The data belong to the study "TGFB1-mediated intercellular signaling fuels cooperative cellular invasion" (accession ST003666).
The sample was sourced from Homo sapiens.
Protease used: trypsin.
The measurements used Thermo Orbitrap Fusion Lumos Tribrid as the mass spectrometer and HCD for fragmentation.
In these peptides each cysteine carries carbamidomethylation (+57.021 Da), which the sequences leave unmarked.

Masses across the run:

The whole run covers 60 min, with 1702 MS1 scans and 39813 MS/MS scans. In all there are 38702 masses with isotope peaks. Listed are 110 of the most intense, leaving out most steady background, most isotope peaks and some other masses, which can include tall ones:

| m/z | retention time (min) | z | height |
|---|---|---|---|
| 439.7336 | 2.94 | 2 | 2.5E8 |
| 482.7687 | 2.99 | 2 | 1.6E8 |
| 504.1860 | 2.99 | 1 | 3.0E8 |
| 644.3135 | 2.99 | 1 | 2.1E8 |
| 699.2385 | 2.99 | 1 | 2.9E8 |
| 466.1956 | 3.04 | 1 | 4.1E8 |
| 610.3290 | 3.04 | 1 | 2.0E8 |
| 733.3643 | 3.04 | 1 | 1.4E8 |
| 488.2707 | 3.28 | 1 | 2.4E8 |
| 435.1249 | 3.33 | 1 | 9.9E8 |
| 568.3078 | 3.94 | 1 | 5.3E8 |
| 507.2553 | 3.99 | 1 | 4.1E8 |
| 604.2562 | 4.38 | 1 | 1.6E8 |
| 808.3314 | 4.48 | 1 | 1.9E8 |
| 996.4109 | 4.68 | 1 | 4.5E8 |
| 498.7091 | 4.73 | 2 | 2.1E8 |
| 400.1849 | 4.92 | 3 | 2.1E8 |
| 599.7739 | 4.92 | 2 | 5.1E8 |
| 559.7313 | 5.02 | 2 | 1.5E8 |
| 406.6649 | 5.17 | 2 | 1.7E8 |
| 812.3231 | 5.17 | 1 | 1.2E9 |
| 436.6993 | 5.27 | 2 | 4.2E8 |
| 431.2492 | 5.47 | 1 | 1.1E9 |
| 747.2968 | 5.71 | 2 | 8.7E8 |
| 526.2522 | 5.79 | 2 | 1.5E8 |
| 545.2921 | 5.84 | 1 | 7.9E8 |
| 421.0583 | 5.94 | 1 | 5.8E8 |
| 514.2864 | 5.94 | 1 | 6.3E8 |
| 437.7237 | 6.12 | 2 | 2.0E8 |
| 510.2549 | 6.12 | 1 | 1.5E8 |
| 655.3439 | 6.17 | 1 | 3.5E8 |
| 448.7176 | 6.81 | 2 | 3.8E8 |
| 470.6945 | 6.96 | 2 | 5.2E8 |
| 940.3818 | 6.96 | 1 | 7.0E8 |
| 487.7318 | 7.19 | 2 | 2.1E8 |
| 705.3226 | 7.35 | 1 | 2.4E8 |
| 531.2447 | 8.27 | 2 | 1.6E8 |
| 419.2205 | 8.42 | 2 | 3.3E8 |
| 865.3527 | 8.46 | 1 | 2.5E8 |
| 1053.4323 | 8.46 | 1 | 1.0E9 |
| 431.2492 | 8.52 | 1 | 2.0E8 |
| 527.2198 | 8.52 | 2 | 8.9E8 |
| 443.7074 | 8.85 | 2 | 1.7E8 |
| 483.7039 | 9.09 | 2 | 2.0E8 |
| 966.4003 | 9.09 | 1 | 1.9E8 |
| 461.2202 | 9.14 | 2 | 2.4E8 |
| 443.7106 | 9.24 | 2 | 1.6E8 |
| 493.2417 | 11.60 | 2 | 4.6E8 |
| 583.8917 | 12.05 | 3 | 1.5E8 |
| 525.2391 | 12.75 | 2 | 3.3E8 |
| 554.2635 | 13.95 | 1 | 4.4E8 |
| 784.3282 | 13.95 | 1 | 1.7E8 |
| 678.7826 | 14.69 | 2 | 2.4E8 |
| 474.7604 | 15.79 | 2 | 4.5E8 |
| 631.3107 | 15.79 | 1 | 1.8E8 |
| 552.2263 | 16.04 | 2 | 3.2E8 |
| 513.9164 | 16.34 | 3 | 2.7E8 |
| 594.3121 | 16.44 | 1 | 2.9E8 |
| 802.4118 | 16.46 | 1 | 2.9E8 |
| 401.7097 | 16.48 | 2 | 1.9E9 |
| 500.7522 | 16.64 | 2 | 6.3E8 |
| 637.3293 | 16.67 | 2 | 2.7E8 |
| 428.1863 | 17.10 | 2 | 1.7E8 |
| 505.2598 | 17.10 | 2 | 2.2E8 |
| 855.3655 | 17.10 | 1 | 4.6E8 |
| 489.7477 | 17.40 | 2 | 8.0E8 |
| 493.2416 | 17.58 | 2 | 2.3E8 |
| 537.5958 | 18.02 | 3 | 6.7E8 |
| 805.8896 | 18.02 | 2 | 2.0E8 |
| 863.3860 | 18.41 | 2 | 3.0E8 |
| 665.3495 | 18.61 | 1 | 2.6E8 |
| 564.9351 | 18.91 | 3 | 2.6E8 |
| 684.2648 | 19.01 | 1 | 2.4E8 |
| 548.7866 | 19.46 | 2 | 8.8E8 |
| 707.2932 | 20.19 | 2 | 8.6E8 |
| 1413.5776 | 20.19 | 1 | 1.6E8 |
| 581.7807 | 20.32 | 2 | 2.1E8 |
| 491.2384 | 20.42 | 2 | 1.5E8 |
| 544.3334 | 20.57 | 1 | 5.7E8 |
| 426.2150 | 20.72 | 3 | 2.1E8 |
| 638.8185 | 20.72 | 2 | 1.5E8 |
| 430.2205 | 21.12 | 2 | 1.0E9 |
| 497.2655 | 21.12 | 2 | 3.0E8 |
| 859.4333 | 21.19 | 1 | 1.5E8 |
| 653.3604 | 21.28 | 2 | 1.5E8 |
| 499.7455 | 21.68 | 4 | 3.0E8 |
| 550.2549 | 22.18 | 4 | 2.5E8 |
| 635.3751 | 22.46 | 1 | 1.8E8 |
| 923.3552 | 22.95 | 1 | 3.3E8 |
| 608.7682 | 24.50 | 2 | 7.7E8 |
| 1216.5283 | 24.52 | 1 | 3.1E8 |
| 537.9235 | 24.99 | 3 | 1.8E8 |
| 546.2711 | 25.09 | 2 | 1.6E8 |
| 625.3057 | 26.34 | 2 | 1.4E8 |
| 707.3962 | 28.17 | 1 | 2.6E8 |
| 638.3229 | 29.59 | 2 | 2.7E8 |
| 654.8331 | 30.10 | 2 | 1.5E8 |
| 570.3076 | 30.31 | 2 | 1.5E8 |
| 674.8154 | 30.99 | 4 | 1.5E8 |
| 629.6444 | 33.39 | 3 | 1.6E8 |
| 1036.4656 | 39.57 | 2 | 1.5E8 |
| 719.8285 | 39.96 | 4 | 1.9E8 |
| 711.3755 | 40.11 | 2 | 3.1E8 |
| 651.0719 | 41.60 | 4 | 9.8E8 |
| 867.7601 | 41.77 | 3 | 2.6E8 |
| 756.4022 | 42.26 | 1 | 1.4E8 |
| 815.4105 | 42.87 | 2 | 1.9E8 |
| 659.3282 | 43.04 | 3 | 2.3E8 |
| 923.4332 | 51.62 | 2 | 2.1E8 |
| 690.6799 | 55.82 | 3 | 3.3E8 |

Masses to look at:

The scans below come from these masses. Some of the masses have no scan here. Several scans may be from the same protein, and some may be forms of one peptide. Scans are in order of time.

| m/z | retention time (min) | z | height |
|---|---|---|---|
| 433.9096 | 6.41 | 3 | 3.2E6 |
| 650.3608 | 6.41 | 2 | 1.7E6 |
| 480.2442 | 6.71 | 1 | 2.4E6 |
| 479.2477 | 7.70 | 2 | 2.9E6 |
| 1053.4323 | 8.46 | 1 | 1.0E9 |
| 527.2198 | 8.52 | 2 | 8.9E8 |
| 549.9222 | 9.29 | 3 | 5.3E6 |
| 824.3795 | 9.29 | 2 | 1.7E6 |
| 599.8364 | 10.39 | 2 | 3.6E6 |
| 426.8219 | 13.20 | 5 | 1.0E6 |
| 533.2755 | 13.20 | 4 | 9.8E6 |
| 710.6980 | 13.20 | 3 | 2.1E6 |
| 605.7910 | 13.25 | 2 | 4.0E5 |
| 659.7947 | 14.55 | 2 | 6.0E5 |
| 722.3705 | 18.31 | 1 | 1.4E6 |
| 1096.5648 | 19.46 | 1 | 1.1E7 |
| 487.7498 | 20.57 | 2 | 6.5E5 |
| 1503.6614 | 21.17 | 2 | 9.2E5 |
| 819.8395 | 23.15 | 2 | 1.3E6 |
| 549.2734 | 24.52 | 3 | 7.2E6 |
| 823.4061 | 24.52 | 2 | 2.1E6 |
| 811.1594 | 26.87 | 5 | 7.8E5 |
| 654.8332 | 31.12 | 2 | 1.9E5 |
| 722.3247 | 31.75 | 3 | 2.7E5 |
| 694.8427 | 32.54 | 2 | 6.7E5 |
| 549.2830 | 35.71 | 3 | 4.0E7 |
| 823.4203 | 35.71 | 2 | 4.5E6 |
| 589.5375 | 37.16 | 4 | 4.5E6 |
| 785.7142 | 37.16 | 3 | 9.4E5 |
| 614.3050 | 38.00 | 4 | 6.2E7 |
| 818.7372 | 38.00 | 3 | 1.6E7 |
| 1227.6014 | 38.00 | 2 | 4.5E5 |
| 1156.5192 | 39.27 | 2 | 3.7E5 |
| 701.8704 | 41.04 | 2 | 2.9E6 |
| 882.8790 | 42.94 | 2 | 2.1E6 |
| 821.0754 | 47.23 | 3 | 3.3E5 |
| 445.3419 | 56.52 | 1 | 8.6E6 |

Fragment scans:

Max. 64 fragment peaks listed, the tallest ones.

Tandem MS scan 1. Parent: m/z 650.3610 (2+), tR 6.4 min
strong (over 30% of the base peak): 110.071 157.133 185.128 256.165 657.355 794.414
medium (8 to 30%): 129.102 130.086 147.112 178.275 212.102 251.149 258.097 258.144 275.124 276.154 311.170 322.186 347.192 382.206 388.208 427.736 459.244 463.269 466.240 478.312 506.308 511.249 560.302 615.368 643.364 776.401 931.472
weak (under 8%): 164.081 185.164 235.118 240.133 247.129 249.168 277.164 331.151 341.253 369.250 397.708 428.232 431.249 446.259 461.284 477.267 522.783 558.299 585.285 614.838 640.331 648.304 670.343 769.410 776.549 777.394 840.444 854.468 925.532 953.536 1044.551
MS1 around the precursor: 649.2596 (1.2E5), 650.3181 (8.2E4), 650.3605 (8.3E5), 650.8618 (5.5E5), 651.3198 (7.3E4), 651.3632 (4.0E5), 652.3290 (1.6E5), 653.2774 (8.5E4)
Explained peaks:
147.112: y1 +K
276.154: y2 +E
347.192: y3 +A
446.259: y4 +V
560.302: y5 +N
657.355: y6 +P
794.414: y7 +H
397.708: y7 2+
931.472: y8 +H
466.240: y8 2+
1044.551: y9 +I
522.783: y9 2+
558.299: y10 2+ +A
614.838: y11 2+ +I
185.128: b2 +AI
256.165: b3 +A
369.250: b4 +I
506.308: b5 +H
643.364: b6 +H
322.186: b6 2+
854.468: b8 +PN
427.736: b8 2+
953.536: b9 +V
477.267: b9 2+
129.102: y1-H2O
130.086: y1-NH3
258.144: y2-H2O
640.331: y6-NH3
776.401: y7-H2O
777.394: y7-NH3
157.133: a2
341.253: a4
478.312: a5
615.368: a6
925.532: a9
212.102: int. PN
235.118: int. HP
247.129: int. HH-CO
251.149: int. IH
275.124: int. HH
311.170: int. PNV
382.206: int. PNVA
388.208: int. IHH
459.244: int. AIHH
511.249: int. PNVAE
110.071: imm H
Peptide candidates:
1. AIAIHHPNVAEK 99%

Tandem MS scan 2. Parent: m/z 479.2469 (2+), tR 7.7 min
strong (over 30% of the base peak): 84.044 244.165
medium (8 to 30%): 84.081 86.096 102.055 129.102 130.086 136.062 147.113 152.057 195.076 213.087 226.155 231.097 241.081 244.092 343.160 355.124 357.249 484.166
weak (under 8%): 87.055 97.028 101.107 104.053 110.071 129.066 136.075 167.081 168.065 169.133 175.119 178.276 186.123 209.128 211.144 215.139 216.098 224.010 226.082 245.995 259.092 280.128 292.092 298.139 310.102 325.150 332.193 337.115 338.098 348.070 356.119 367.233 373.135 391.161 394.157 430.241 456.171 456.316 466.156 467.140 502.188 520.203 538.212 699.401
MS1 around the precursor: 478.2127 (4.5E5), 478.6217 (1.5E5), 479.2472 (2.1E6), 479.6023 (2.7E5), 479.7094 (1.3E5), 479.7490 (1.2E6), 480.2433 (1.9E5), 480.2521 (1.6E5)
Explained peaks:
147.113: y1 +K
244.165: y2 +P
357.249: y3 +I
456.316: y4 +V
699.401: y6 +NE
259.092: b2 +EE
373.135: b3 +N
129.102: y1-H2O
130.086: y1-NH3
226.155: y2-H2O
241.081: b2-H2O
355.124: b3-H2O
484.166: b4-H2O
102.055: a1
231.097: a2
211.144: int. IP
216.098: int. EN-CO
226.082: int. EN-H2O
244.092: int. EN
325.150: int. NEV-H2O
343.160: int. NEV
84.044: imm E-H2O
84.081: imm K-NH3
86.096: imm L/I
87.055: imm N
101.107: imm K
Peptide candidates:
1. EENEVIPK 99%

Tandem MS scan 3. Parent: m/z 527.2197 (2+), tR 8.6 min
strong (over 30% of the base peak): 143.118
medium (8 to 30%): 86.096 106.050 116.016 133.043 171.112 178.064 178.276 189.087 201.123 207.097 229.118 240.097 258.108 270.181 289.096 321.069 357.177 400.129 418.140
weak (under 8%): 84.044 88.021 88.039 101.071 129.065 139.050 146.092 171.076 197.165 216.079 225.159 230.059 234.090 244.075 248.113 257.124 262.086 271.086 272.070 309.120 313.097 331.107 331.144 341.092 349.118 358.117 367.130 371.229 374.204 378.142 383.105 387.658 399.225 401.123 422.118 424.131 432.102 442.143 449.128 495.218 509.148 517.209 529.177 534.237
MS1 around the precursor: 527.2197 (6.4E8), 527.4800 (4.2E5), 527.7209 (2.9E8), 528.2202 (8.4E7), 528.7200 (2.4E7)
Explained peaks:
106.050: y1 +S
207.097: y2 +T
367.130: y3 +C
171.112: b2 +GI
270.181: b3 +V
399.225: b4 +E
88.039: y1-H2O
189.087: y2-H2O
349.118: y3-H2O
509.148: y4-H2O
143.118: a2
371.229: a4
201.123: int. VE-CO
229.118: int. VE
234.090: int. CT-CO
240.097: int. EQ-H2O
244.075: int. CT-H2O
258.108: int. EQ
262.086: int. CT
289.096: int. QC
321.069: int. CC
357.177: int. VEQ
400.129: int. EQC-H2O
418.140: int. EQC
422.118: int. CCT
449.128: int. QCC
517.209: int. VEQC
84.044: imm E-H2O
86.096: imm L/I
101.071: imm Q
133.043: imm C(cam)
Peptide candidates:
1. GIVEQCCTS 99%

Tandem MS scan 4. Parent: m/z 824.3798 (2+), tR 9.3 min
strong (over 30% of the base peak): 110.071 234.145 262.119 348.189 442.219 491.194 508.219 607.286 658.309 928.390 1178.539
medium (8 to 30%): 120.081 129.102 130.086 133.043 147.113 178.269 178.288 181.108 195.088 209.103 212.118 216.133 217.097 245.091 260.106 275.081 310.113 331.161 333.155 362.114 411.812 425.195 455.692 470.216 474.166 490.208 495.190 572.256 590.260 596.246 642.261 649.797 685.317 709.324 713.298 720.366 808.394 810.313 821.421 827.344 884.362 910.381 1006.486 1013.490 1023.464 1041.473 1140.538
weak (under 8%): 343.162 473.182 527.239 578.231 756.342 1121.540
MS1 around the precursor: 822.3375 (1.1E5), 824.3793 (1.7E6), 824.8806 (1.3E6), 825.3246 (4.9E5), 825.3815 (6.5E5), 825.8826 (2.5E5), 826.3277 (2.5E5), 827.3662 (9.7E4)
Explained peaks:
147.113: y1 +K
234.145: y2 +S
348.189: y3 +N
508.219: y4 +C
607.286: y5 +V
720.366: y6 +I
821.421: y7 +T
1006.486: y9 +AN
1121.540: y10 +D
1178.539: y11 +G
658.309: y12 2+ +H
262.119: b2 +FN
333.155: b3 +A
470.216: b4 +H
527.239: b5 +G
642.261: b6 +D
713.298: b7 +A
827.344: b8 +N
928.390: b9 +T
1041.473: b10 +I
1140.538: b11 +V
129.102: y1-H2O
130.086: y1-NH3
216.133: y2-H2O
331.161: y3-NH3
490.208: y4-H2O
491.194: y4-NH3
590.260: y5-NH3
649.797: y12-NH3 2+
685.317: y13-NH3 2+
245.091: b2-NH3
810.313: b8-NH3
910.381: b9-H2O
455.692: b9-H2O 2+
1023.464: b10-H2O
442.219: a4
181.108: int. AH-CO
195.088: int. HG
209.103: int. AH
260.106: int. VC
275.081: int. CN
310.113: int. HGD
362.114: int. CNS
110.071: imm H
120.081: imm F
133.043: imm C(cam)
Peptide candidates:
1. FNAHGDANTIVCNSK 99%

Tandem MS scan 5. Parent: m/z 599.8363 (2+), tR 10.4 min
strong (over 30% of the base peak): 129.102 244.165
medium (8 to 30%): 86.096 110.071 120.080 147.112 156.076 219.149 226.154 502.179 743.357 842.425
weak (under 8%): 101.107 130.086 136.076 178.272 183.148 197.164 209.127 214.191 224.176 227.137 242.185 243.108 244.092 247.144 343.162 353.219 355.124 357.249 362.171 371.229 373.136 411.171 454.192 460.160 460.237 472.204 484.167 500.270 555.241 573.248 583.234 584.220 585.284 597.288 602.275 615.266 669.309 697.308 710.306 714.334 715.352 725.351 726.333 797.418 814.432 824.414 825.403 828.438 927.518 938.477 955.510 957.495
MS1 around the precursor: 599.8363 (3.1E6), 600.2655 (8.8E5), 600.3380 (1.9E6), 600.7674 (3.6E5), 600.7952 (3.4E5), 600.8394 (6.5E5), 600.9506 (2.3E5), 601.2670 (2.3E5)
Relative to scan 2, the neutral mass is about 241.18 Da heavier. The peaks in common include scan 2's y1, y2 and y3. Shifted by that mass: that scan's b2 to 500.270 (b4 here).
Explained peaks:
147.112: y1 +K
244.165: y2 +P
357.249: y3 +I
828.438: y7
957.495: y8 +E
242.185: b2 +KL
371.229: b3 +E
500.270: b4 +E
743.357: b6 +NE
842.425: b7 +V
955.510: b8 +I
129.102: y1-H2O
130.086: y1-NH3
226.154: y2-H2O
227.137: y2-NH3
224.176: b2-H2O
353.219: b3-H2O
597.288: b5-NH3
725.351: b6-H2O
726.333: b6-NH3
824.414: b7-H2O
825.403: b7-NH3
938.477: b8-NH3
101.107: a1
214.191: a2
814.432: a7
927.518: a8
244.092: int. EN
343.162: int. NEV
355.124: int. EEN-H2O
373.136: int. EEN
472.204: int. ENEV
502.179: int. EENE
86.096: imm L/I
Peptide candidates:
1. KLEENEVIPK 99%

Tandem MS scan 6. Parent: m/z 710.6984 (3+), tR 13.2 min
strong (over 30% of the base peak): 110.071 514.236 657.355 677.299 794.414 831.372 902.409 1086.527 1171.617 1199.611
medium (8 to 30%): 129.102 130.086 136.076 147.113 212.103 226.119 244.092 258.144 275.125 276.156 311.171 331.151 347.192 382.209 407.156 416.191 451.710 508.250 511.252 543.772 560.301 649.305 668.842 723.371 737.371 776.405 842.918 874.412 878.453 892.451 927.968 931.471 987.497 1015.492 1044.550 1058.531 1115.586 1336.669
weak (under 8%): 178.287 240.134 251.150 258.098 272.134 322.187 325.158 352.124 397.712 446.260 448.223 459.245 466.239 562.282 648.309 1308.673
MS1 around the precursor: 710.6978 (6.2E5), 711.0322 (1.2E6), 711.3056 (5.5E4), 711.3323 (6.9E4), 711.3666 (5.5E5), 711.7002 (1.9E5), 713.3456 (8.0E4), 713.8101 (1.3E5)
Compared with scan 1, this peptide measures about 830.37 Da heavier. Shared peaks include that scan's y4, y5, y6, y7, y7 2+, y8, y8 2+ and y9. Shifted by that mass, divided by the ion's charge: that scan's b2 to 1015.492 (b9 here), b3 to 1086.527 (b10 here), b4 to 1199.611 (b11 here), b5 to 1336.669 (b12 here), b6 2+ to 737.371 (b13 2+ here).
Explained peaks:
147.113: y1 +K
276.156: y2 +E
347.192: y3 +A
446.260: y4 +V
560.301: y5 +N
657.355: y6 +P
794.414: y7 +H
397.712: y7 2+
931.471: y8 +H
466.239: y8 2+
1044.550: y9 +I
1115.586: y10 +A
987.497: y18 2+
272.134: b2 +RD
514.236: b4 +QN
677.299: b5 +Y
831.372: b7 +PG
416.191: b7 2+
902.409: b8 +A
451.710: b8 2+
1015.492: b9 +I
508.250: b9 2+
1086.527: b10 +A
543.772: b10 2+
1199.611: b11 +I
1336.669: b12 +H
668.842: b12 2+
737.371: b13 2+ +H
842.918: b15 2+ +PN
892.451: b16 2+ +V
927.968: b17 2+ +A
129.102: y1-H2O
130.086: y1-NH3
258.144: y2-H2O
776.405: y7-H2O
649.305: a5
874.412: a8
1058.531: a10
1171.617: a11
1308.673: a12
212.103: int. PN
226.119: int. PGA
244.092: int. DQ
251.150: int. IH
275.125: int. HH
311.171: int. PNV
322.187: int. AIH
382.209: int. PNVA
459.245: int. AIHH
511.252: int. PNVAE
110.071: imm H
136.076: imm Y
Peptide candidates:
1. RDQNYPGAIAIHHPNVAEK 99%

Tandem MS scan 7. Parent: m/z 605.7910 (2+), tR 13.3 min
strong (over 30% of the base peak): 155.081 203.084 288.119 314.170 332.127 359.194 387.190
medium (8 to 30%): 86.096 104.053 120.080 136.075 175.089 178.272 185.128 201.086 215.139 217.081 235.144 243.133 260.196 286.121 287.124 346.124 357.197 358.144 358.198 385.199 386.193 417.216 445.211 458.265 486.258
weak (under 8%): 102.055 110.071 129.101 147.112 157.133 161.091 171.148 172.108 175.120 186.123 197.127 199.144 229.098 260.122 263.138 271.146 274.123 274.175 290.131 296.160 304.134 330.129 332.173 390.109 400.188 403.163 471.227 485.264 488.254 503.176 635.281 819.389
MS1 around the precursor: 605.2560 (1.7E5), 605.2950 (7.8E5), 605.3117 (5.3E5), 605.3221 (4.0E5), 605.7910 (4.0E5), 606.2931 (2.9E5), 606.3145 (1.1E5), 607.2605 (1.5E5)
Explained peaks:
147.112: y1 +K
635.281: y6
819.389: y8 +AI
263.138: b2 +VY
129.101: y1-H2O
445.211: b4-H2O
235.144: a2
86.096: imm L/I
102.055: imm E
136.075: imm Y
Peptide candidates:
1. VYEAICGGDVK 30%

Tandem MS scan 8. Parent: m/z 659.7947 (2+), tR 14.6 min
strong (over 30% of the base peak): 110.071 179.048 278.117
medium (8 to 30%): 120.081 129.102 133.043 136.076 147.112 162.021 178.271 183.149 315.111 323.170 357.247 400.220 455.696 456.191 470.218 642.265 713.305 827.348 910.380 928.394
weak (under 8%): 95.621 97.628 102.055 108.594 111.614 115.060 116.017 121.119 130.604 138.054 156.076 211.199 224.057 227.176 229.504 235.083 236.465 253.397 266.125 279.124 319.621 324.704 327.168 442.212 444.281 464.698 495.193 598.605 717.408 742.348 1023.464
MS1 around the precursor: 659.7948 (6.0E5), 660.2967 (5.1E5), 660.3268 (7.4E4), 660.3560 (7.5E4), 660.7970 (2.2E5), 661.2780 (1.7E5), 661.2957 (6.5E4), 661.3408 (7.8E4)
Compared with scan 4, this peptide measures about 329.17 Da lighter. Recurring here: scan 4's b4, b6, b7, b8 and b9. Moved by the same mass: scan 4's y4 to 179.048 (y1 here), y5 to 278.117 (y2 here).
Explained peaks:
179.048: y1 +C
278.117: y2 +V
470.218: b4
642.265: b6 +GD
713.305: b7 +A
827.348: b8 +N
928.394: b9 +T
464.698: b9 2+
910.380: b9-H2O
455.696: b9-H2O 2+
456.191: b9-NH3 2+
1023.464: b10-H2O
266.125: int. AHG
400.220: int. ANTI
110.071: imm H
120.081: imm F
133.043: imm C(cam)
Peptide candidates:
1. FNAHGDANTIVC 99%

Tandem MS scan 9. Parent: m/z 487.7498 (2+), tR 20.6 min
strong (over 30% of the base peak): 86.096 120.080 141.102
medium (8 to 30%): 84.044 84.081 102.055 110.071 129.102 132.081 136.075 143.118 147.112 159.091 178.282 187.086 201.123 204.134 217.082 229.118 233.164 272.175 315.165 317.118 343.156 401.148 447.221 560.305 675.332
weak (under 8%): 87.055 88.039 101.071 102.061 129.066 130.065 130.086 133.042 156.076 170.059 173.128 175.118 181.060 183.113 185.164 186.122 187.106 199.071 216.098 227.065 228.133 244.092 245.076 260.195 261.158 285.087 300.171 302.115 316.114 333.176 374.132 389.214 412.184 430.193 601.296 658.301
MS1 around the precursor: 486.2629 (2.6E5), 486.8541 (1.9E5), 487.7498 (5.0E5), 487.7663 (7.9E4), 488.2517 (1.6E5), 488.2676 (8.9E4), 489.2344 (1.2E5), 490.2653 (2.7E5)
Explained peaks:
147.112: y1 +K
204.134: y2 +G
333.176: y3 +E
447.221: y4 +N
560.305: y5 +L
675.332: y6 +D
300.171: b2 +LW
129.102: y1-H2O
130.086: y1-NH3
186.122: y2-H2O
187.106: y2-NH3
315.165: y3-H2O
430.193: y4-NH3
658.301: y6-NH3
272.175: a2
84.044: imm E-H2O
84.081: imm K-NH3
86.096: imm L/I
87.055: imm N
88.039: imm D
102.055: imm E
159.091: imm W
Peptide candidates:
1. LWDLNEGK 99%

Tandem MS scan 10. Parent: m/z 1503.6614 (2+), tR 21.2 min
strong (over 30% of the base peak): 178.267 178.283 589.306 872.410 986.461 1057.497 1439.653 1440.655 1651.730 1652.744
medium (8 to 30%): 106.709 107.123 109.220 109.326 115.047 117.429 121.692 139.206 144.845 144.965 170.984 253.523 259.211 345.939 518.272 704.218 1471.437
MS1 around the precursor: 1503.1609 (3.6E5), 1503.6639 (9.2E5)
Explained peaks:
518.272: y6
589.306: y7 +A
872.410: y10 +PGE
986.461: y12 +GG
1057.497: y13 +A
1439.653: y18
1651.730: y20 +PD
1440.655: y18 iso1
1652.744: y20 iso1
Peptide candidates:
1. GTGGSTGDADGPGGPGIPDGPGGNAGGPGEAGATGGR as its M+1 isotope 60%

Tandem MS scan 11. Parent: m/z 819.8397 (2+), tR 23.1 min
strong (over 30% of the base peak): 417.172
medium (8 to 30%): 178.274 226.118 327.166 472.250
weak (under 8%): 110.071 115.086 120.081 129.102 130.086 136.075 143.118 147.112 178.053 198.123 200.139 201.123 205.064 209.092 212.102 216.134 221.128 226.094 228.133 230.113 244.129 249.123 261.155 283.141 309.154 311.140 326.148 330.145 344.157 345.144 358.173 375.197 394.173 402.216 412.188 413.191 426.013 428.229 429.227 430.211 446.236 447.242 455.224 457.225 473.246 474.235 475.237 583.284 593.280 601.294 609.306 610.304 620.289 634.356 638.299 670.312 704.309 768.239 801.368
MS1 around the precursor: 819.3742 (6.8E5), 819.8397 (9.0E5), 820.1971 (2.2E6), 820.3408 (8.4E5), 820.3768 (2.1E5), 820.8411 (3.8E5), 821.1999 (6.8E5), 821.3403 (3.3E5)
Explained peaks: -
Peptide candidates: unknown

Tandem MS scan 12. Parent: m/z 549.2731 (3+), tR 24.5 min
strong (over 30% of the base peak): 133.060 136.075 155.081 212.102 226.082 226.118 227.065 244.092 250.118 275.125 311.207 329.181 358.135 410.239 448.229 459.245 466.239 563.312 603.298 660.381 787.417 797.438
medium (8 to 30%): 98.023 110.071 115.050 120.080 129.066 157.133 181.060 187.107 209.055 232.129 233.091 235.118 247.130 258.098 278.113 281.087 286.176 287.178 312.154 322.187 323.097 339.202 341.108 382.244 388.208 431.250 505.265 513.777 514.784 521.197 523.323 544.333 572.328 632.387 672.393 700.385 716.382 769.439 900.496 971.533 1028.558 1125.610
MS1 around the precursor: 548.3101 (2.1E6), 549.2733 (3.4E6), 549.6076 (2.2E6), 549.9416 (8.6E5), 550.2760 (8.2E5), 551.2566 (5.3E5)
Explained peaks:
232.129: y2 +NV
329.181: y3 +P
466.239: y4 +H
603.298: y5 +H
716.382: y6 +I
787.417: y7 +A
900.496: y8 +I
971.533: y9 +A
1028.558: y10 +G
514.784: y10 2+
1125.610: y11 +P
563.312: y11 2+
244.092: b2 +DQ
358.135: b3 +N
521.197: b4 +Y
312.154: y3-NH3
448.229: y4-H2O
226.082: b2-H2O
227.065: b2-NH3
341.108: b3-NH3
129.066: int. GA
155.081: int. PG
212.102: int. PN
226.118: int. PGA
235.118: int. HP
247.130: int. HH-CO
250.118: int. NY-CO
275.125: int. HH
278.113: int. NY
322.187: int. AIH
339.202: int. PGAI
388.208: int. IHH
410.239: int. PGAIA
459.245: int. AIHH
523.323: int. PGAIAI
110.071: imm H
136.075: imm Y
Peptide candidates:
1. DQNYPGAIAIHHPNV 99%

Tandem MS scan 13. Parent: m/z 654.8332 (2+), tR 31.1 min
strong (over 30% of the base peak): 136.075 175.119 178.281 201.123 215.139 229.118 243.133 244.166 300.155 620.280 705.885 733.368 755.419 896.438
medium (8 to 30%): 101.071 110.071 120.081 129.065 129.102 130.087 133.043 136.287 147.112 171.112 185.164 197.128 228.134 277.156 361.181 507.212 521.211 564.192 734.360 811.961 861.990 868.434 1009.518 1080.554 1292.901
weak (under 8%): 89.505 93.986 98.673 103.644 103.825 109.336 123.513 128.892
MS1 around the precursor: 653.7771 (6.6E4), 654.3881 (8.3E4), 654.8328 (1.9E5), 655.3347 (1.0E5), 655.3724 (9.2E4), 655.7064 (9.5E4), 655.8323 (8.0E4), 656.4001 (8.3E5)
Explained peaks:
175.119: y1 +R
361.181: y3 +GE
521.211: y4 +C
620.280: y5 +V
733.368: y6 +L
896.438: y7 +Y
1009.518: y8 +L
1080.554: y9 +A
229.118: b2 +VE
300.155: b3 +A
201.123: a2
277.156: int. LY
133.043: imm C(cam)
136.075: imm Y
Peptide candidates:
1. VEALYLVCGER 99%

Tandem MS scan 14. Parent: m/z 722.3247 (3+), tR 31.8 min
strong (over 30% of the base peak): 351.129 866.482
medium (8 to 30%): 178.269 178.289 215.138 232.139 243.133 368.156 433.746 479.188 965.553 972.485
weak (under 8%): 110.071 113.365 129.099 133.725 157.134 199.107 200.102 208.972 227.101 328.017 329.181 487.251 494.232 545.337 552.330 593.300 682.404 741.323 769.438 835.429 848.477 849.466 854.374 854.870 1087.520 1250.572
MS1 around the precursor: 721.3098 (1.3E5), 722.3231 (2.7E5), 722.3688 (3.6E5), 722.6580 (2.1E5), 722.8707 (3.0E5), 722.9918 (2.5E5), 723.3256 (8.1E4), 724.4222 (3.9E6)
Explained peaks:
232.139: y2 +GR
494.232: y4 +FD
593.300: y5 +V
835.429: y7 +LE
972.485: y8 +H
1087.520: y9 +D
1250.572: y10 +Y
741.323: y12 2+ +CA
854.374: y14 2+ +PE
243.133: b2 +IE
215.138: a2
110.071: imm H
854.870: y14 2+ iso1
Peptide candidates:
1. IESQPECAYDHLEVFDGR 99%

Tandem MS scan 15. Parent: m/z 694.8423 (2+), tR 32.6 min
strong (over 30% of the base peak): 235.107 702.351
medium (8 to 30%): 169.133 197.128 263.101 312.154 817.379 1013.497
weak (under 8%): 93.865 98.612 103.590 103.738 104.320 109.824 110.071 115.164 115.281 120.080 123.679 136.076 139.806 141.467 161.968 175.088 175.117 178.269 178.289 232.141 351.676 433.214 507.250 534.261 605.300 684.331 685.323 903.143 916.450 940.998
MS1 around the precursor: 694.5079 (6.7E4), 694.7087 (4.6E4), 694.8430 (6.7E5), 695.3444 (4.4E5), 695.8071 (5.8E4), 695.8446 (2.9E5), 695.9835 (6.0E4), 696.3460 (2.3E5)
Explained peaks:
175.117: y1 +R
232.141: y2 +G
433.214: y4 +SN
534.261: y5 +T
605.300: y6 +A
702.351: y7 +P
351.676: y7 2+
817.379: y8 +D
916.450: y9 +V
1013.497: y10 +P
507.250: y10 2+
263.101: b2 +DF
684.331: y7-H2O
685.323: y7-NH3
235.107: a2
169.133: int. PV-CO
197.128: int. PV
312.154: int. PVD
120.080: imm F
Peptide candidates:
1. DFLPVDPATSNGR 99%

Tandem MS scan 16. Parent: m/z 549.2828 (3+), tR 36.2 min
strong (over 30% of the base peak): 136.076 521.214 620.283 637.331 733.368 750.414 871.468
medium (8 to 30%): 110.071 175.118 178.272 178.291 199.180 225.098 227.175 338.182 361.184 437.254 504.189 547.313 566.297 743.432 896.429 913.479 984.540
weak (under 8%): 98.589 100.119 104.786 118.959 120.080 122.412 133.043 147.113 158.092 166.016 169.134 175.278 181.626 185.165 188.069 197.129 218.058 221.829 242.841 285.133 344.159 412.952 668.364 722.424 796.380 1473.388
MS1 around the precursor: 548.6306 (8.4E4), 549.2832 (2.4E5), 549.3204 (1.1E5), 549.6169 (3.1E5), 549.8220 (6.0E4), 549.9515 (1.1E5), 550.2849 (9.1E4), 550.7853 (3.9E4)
Compared with scan 13, this peptide measures about 337.17 Da heavier. Shared peaks include scan 13's y1, y3, y4, y5, y6 and y7. Moved by the same mass: that scan's b2 to 566.297 (b5 here), b3 to 637.331 (b6 here).
Explained peaks:
175.118: y1 +R
361.184: y3 +GE
521.214: y4 +C
620.283: y5 +V
733.368: y6 +L
896.429: y7 +Y
225.098: b2 +SH
338.182: b3 +L
437.254: b4 +V
566.297: b5 +E
637.331: b6 +A
750.414: b7 +L
913.479: b8 +Y
158.092: y1-NH3
344.159: y3-NH3
504.189: y4-NH3
722.424: a7
218.058: int. CG
110.071: imm H
133.043: imm C(cam)
136.076: imm Y
Peptide candidates:
1. SHLVEALYLVCGER 99%

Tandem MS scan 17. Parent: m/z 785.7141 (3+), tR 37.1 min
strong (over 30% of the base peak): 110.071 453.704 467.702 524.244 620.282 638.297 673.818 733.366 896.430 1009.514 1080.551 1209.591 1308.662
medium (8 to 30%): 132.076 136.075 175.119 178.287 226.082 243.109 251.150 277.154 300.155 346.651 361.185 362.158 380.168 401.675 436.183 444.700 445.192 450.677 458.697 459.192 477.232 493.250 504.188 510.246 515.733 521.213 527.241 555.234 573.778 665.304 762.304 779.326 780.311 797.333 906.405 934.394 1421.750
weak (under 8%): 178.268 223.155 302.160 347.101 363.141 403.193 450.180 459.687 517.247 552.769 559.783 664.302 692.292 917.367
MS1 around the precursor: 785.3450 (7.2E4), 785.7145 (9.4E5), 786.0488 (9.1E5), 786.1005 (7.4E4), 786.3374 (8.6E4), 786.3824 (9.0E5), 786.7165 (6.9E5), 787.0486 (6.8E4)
Compared with scan 16, the neutral mass is about 709.29 Da heavier. Shared peaks include that scan's y1, y3, y4, y5, y6 and y7. Moved by the same mass: scan 16's b2 to 934.394 (b8 here).
Explained peaks:
175.119: y1 +R
361.185: y3 +GE
521.213: y4 +C
620.282: y5 +V
733.366: y6 +L
896.430: y7 +Y
1009.514: y8 +L
1080.551: y9 +A
1209.591: y10 +E
1308.662: y11 +V
1421.750: y12 +L
243.109: b2 +NQ
380.168: b3 +H
493.250: b4 +L
797.333: b7 +CGS
934.394: b8 +H
467.702: b8 2+
524.244: b9 2+ +L
573.778: b10 2+ +V
638.297: b11 2+ +E
673.818: b12 2+ +A
504.188: y4-NH3
226.082: b2-NH3
362.158: b3-H2O
363.141: b3-NH3
692.292: b6-H2O
346.651: b6-H2O 2+
779.326: b7-H2O
780.311: b7-NH3
917.367: b8-NH3
458.697: b8-H2O 2+
459.192: b8-NH3 2+
515.733: b9-NH3 2+
665.304: b12-NH3 2+
906.405: a8
223.155: int. HL-CO
251.150: int. HL
277.154: int. LY
300.155: int. VEA
347.101: int. CGE
477.232: int. EALY
110.071: imm H
136.075: imm Y
Peptide candidates:
1. NQHLCGSHLVEALYLVCGER 99%

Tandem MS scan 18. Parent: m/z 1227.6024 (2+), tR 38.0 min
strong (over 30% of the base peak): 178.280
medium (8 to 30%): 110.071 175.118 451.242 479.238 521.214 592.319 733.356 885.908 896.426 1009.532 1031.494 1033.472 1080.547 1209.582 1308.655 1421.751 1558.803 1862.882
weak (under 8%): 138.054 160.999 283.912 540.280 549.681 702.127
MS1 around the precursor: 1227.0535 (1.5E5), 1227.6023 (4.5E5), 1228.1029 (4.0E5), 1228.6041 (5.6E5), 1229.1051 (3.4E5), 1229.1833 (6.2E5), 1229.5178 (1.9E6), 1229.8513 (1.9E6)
Compared with scan 17, the neutral mass is about 99.07 Da heavier. Recurring here: that scan's y4, y6, y7, y8, y9, y10, y11 and y12. Moved by the same mass: that scan's b3 to 479.238 (b4 here), b4 to 592.319 (b5 here), b8 to 1033.472 (b9 here).
Explained peaks:
175.118: y1 +R
521.214: y4 +CGE
733.356: y6 +LV
896.426: y7 +Y
1009.532: y8 +L
1080.547: y9 +A
1209.582: y10 +E
1308.655: y11 +V
1421.751: y12 +L
1862.882: y16
479.238: b4
592.319: b5 +L
1033.472: b9
1558.803: b14
451.242: a4
110.071: imm H
Peptide candidates:
1. VNQHLCGSHLVEALYLVCGER 99%

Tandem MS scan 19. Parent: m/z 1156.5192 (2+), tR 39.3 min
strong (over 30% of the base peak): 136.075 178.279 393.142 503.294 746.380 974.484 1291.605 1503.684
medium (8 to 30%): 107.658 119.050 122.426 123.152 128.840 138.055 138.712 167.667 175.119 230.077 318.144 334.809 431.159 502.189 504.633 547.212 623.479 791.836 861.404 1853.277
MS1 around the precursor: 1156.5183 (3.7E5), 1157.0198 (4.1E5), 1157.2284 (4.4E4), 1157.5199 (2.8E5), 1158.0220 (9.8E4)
Explained peaks:
175.119: y1 +R
503.294: y4 +TIN
746.380: y6 +QD
861.404: y7 +D
974.484: y8 +I
1291.605: y11 +STE
1503.684: y13 +PD
230.077: b2 +ND
393.142: b3 +Y
547.212: b5-H2O
136.075: imm Y
Peptide candidates:
1. NDYATMLPDSTEIDQDTINR 90%

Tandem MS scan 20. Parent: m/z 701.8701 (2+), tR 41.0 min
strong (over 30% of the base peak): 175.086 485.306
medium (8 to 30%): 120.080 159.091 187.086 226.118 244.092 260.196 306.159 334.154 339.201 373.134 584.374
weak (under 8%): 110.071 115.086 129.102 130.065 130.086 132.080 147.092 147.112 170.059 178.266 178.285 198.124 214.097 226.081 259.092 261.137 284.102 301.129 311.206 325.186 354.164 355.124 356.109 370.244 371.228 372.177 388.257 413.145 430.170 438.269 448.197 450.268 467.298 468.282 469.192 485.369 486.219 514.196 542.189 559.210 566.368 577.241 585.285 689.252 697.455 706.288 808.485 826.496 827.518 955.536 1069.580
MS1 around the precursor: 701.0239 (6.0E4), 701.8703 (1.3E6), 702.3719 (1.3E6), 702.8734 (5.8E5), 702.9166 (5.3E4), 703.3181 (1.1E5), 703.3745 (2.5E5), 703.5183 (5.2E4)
Explained peaks:
147.112: y1 +K
260.196: y2 +I
388.257: y3 +Q
485.306: y4 +P
584.374: y5 +V
697.455: y6 +I
826.496: y7 +E
955.536: y8 +E
1069.580: y9 +N
334.154: b2 +FW
448.197: b3 +N
577.241: b4 +E
706.288: b5 +E
129.102: y1-H2O
130.086: y1-NH3
370.244: y3-H2O
371.228: y3-NH3
467.298: y4-H2O
468.282: y4-NH3
808.485: y7-H2O
689.252: b5-NH3
306.159: a2
198.124: int. PQ-CO
226.081: int. NE-H2O
226.118: int. PQ
244.092: int. NE
259.092: int. EE
301.129: int. WN
325.186: int. VPQ
339.201: int. PQI
354.164: int. EEI-H2O
355.124: int. NEE-H2O
372.177: int. EEI
373.134: int. NEE
430.170: int. WNE
438.269: int. IVPQ
486.219: int. NEEI
559.210: int. WNEE
120.080: imm F
159.091: imm W
Peptide candidates:
1. FWNEEIVPQIK 99%

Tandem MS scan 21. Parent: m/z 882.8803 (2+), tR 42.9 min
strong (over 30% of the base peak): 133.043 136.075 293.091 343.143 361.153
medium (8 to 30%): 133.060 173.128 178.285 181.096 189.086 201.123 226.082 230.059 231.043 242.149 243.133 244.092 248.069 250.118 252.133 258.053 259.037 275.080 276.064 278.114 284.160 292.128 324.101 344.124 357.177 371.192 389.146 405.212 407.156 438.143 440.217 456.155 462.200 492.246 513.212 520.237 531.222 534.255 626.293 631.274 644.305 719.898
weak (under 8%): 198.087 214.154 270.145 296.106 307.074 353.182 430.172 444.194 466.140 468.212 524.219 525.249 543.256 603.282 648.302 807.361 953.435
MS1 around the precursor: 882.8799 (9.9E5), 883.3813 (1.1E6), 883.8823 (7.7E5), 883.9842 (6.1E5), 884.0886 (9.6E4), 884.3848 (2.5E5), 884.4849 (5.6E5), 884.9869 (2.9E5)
Explained peaks:
133.060: y1 +N
293.091: y2 +C
456.155: y3 +Y
189.086: b2 +TS
462.200: b4 +IC
953.435: b8
275.080: y2-H2O
276.064: y2-NH3
438.143: y3-H2O
284.160: b3-H2O
444.194: b4-H2O
531.222: b5-H2O
644.305: b6-H2O
807.361: b7-H2O
343.143: int. SIC-H2O
353.182: int. QLE-H2O
357.177: int. LEN
361.153: int. SIC
371.192: int. QLE
389.146: int. ENY-H2O
405.212: int. LYQ
407.156: int. ENY
492.246: int. SLYQ
520.237: int. LENY
524.219: int. CSLY
534.255: int. YQLE
133.043: imm C(cam)
136.075: imm Y
Peptide candidates:
1. TSICSLYQLENYCN 90%

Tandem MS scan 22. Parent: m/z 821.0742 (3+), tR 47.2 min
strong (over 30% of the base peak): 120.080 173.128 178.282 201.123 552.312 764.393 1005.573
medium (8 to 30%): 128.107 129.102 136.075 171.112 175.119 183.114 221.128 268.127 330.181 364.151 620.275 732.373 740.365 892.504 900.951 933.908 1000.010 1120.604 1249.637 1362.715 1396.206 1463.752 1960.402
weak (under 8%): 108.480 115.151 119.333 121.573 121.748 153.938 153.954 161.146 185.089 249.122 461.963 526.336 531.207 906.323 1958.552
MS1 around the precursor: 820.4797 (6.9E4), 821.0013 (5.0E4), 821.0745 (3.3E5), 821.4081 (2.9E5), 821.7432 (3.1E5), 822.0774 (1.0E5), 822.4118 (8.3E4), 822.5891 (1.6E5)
Explained peaks:
175.119: y1 +R
552.312: y4 +TLY
764.393: y6 +PD
892.504: y7 +K
1005.573: y8 +L
1120.604: y9 +D
1249.637: y10 +E
1362.715: y11 +L
1463.752: y12 +T
900.951: y15 2+ +SSY
1000.010: y17 2+ +PT
201.123: b2 +VT
183.114: b2-H2O
330.181: b3-H2O
173.128: a2
221.128: int. TF-CO
249.122: int. TF
364.151: int. TFD
120.080: imm F
136.075: imm Y
Peptide candidates:
1. VTFDPTSSYTLEDLKPDTLYR 99%

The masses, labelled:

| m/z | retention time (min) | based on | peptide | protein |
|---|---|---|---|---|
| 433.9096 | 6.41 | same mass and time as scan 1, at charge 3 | AIAIHHPNVAEK | Protease 1 (P15636) of Achromobacter lyticus, a contaminant |
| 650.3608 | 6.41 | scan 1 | AIAIHHPNVAEK | Protease 1 (P15636) of Achromobacter lyticus, a contaminant |
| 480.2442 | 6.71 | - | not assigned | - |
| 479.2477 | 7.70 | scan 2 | EENEVIPK | SDC4 |
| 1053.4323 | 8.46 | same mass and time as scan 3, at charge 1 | GIVEQCCTS | INS |
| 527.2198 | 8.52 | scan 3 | GIVEQCCTS | INS |
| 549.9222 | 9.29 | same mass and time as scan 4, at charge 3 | FNAHGDANTIVCNSK | LGALS1 |
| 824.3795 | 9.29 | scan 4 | FNAHGDANTIVCNSK | LGALS1 |
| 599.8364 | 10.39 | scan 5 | KLEENEVIPK | SDC4 |
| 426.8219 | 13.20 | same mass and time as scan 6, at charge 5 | RDQNYPGAIAIHHPNVAEK | Protease 1 (P15636) of Achromobacter lyticus, a contaminant |
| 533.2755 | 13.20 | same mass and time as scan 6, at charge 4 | RDQNYPGAIAIHHPNVAEK | Protease 1 (P15636) of Achromobacter lyticus, a contaminant |
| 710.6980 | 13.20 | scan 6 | RDQNYPGAIAIHHPNVAEK | Protease 1 (P15636) of Achromobacter lyticus, a contaminant |
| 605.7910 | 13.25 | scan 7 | VYEAICGGDVK (only a guess) | BMP1, if the peptide is right |
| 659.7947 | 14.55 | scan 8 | FNAHGDANTIVC | LGALS1 |
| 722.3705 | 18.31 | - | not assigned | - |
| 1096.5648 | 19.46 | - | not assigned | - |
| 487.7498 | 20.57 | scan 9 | LWDLNEGK | RACK1 |
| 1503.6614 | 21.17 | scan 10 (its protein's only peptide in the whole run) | GTGGSTGDADGPGGPGIPDGPGGNAGGPGEAGATGGR as its M+1 isotope (uncertain) | CTAG1A (or a close relative), if the peptide is right (rests on one peptide) |
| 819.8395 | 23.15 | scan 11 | not assigned | - |
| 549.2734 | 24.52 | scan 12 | DQNYPGAIAIHHPNV | Protease 1 (P15636) of Achromobacter lyticus, a contaminant |
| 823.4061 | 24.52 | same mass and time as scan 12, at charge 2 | DQNYPGAIAIHHPNV | Protease 1 (P15636) of Achromobacter lyticus, a contaminant |
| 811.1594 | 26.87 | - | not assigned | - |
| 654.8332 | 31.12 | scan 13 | VEALYLVCGER | INS (or a close relative) |
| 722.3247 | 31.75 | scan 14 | IESQPECAYDHLEVFDGR | BMP1 |
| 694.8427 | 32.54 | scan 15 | DFLPVDPATSNGR | PTPRF |
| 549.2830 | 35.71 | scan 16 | SHLVEALYLVCGER | INS (or a close relative) |
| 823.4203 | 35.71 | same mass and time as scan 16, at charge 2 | SHLVEALYLVCGER | INS (or a close relative) |
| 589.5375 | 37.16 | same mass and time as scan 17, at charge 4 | NQHLCGSHLVEALYLVCGER | INS (or a close relative) |
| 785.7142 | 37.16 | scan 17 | NQHLCGSHLVEALYLVCGER | INS (or a close relative) |
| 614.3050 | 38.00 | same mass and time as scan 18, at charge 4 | VNQHLCGSHLVEALYLVCGER | INS (or a close relative) |
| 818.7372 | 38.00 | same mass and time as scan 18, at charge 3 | VNQHLCGSHLVEALYLVCGER | INS (or a close relative) |
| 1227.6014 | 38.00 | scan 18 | VNQHLCGSHLVEALYLVCGER | INS (or a close relative) |
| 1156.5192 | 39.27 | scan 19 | NDYATMLPDSTEIDQDTINR | COL6A2 |
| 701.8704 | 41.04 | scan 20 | FWNEEIVPQIK | PGAM1 (or a close relative) |
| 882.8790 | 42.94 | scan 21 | TSICSLYQLENYCN | INS |
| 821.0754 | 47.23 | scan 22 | VTFDPTSSYTLEDLKPDTLYR | PTPRF |
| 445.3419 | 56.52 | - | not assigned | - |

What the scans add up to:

- Scans 1, 6 and 12: 3 peptides of Protease 1 (P15636, Achromobacter lyticus), a common contaminant. These scans cover residues 342-360 of its 653 residues.
- Scans 2 and 5: 2 peptides of Syndecan-4 (SDC4, P31431). These scans cover residues 105-114 of its 198 residues.
- Scans 3, 13, 16, 17, 18 and 21: 6 peptides of Insulin (INS, P01308). These scans cover residues 26-46 and 90-110 of its 110 residues. 4 of the peptides could also come from a close relative.
- Scans 4 and 8: 2 peptides of Galectin-1 (LGALS1, P09382). These scans cover residues 50-64 of its 135 residues.
- Scans 15 and 22: 2 peptides of Receptor-type tyrosine-protein phosphatase F (PTPRF, P10586). These scans cover residues 171-183 and 559-579 of its 1907 residues.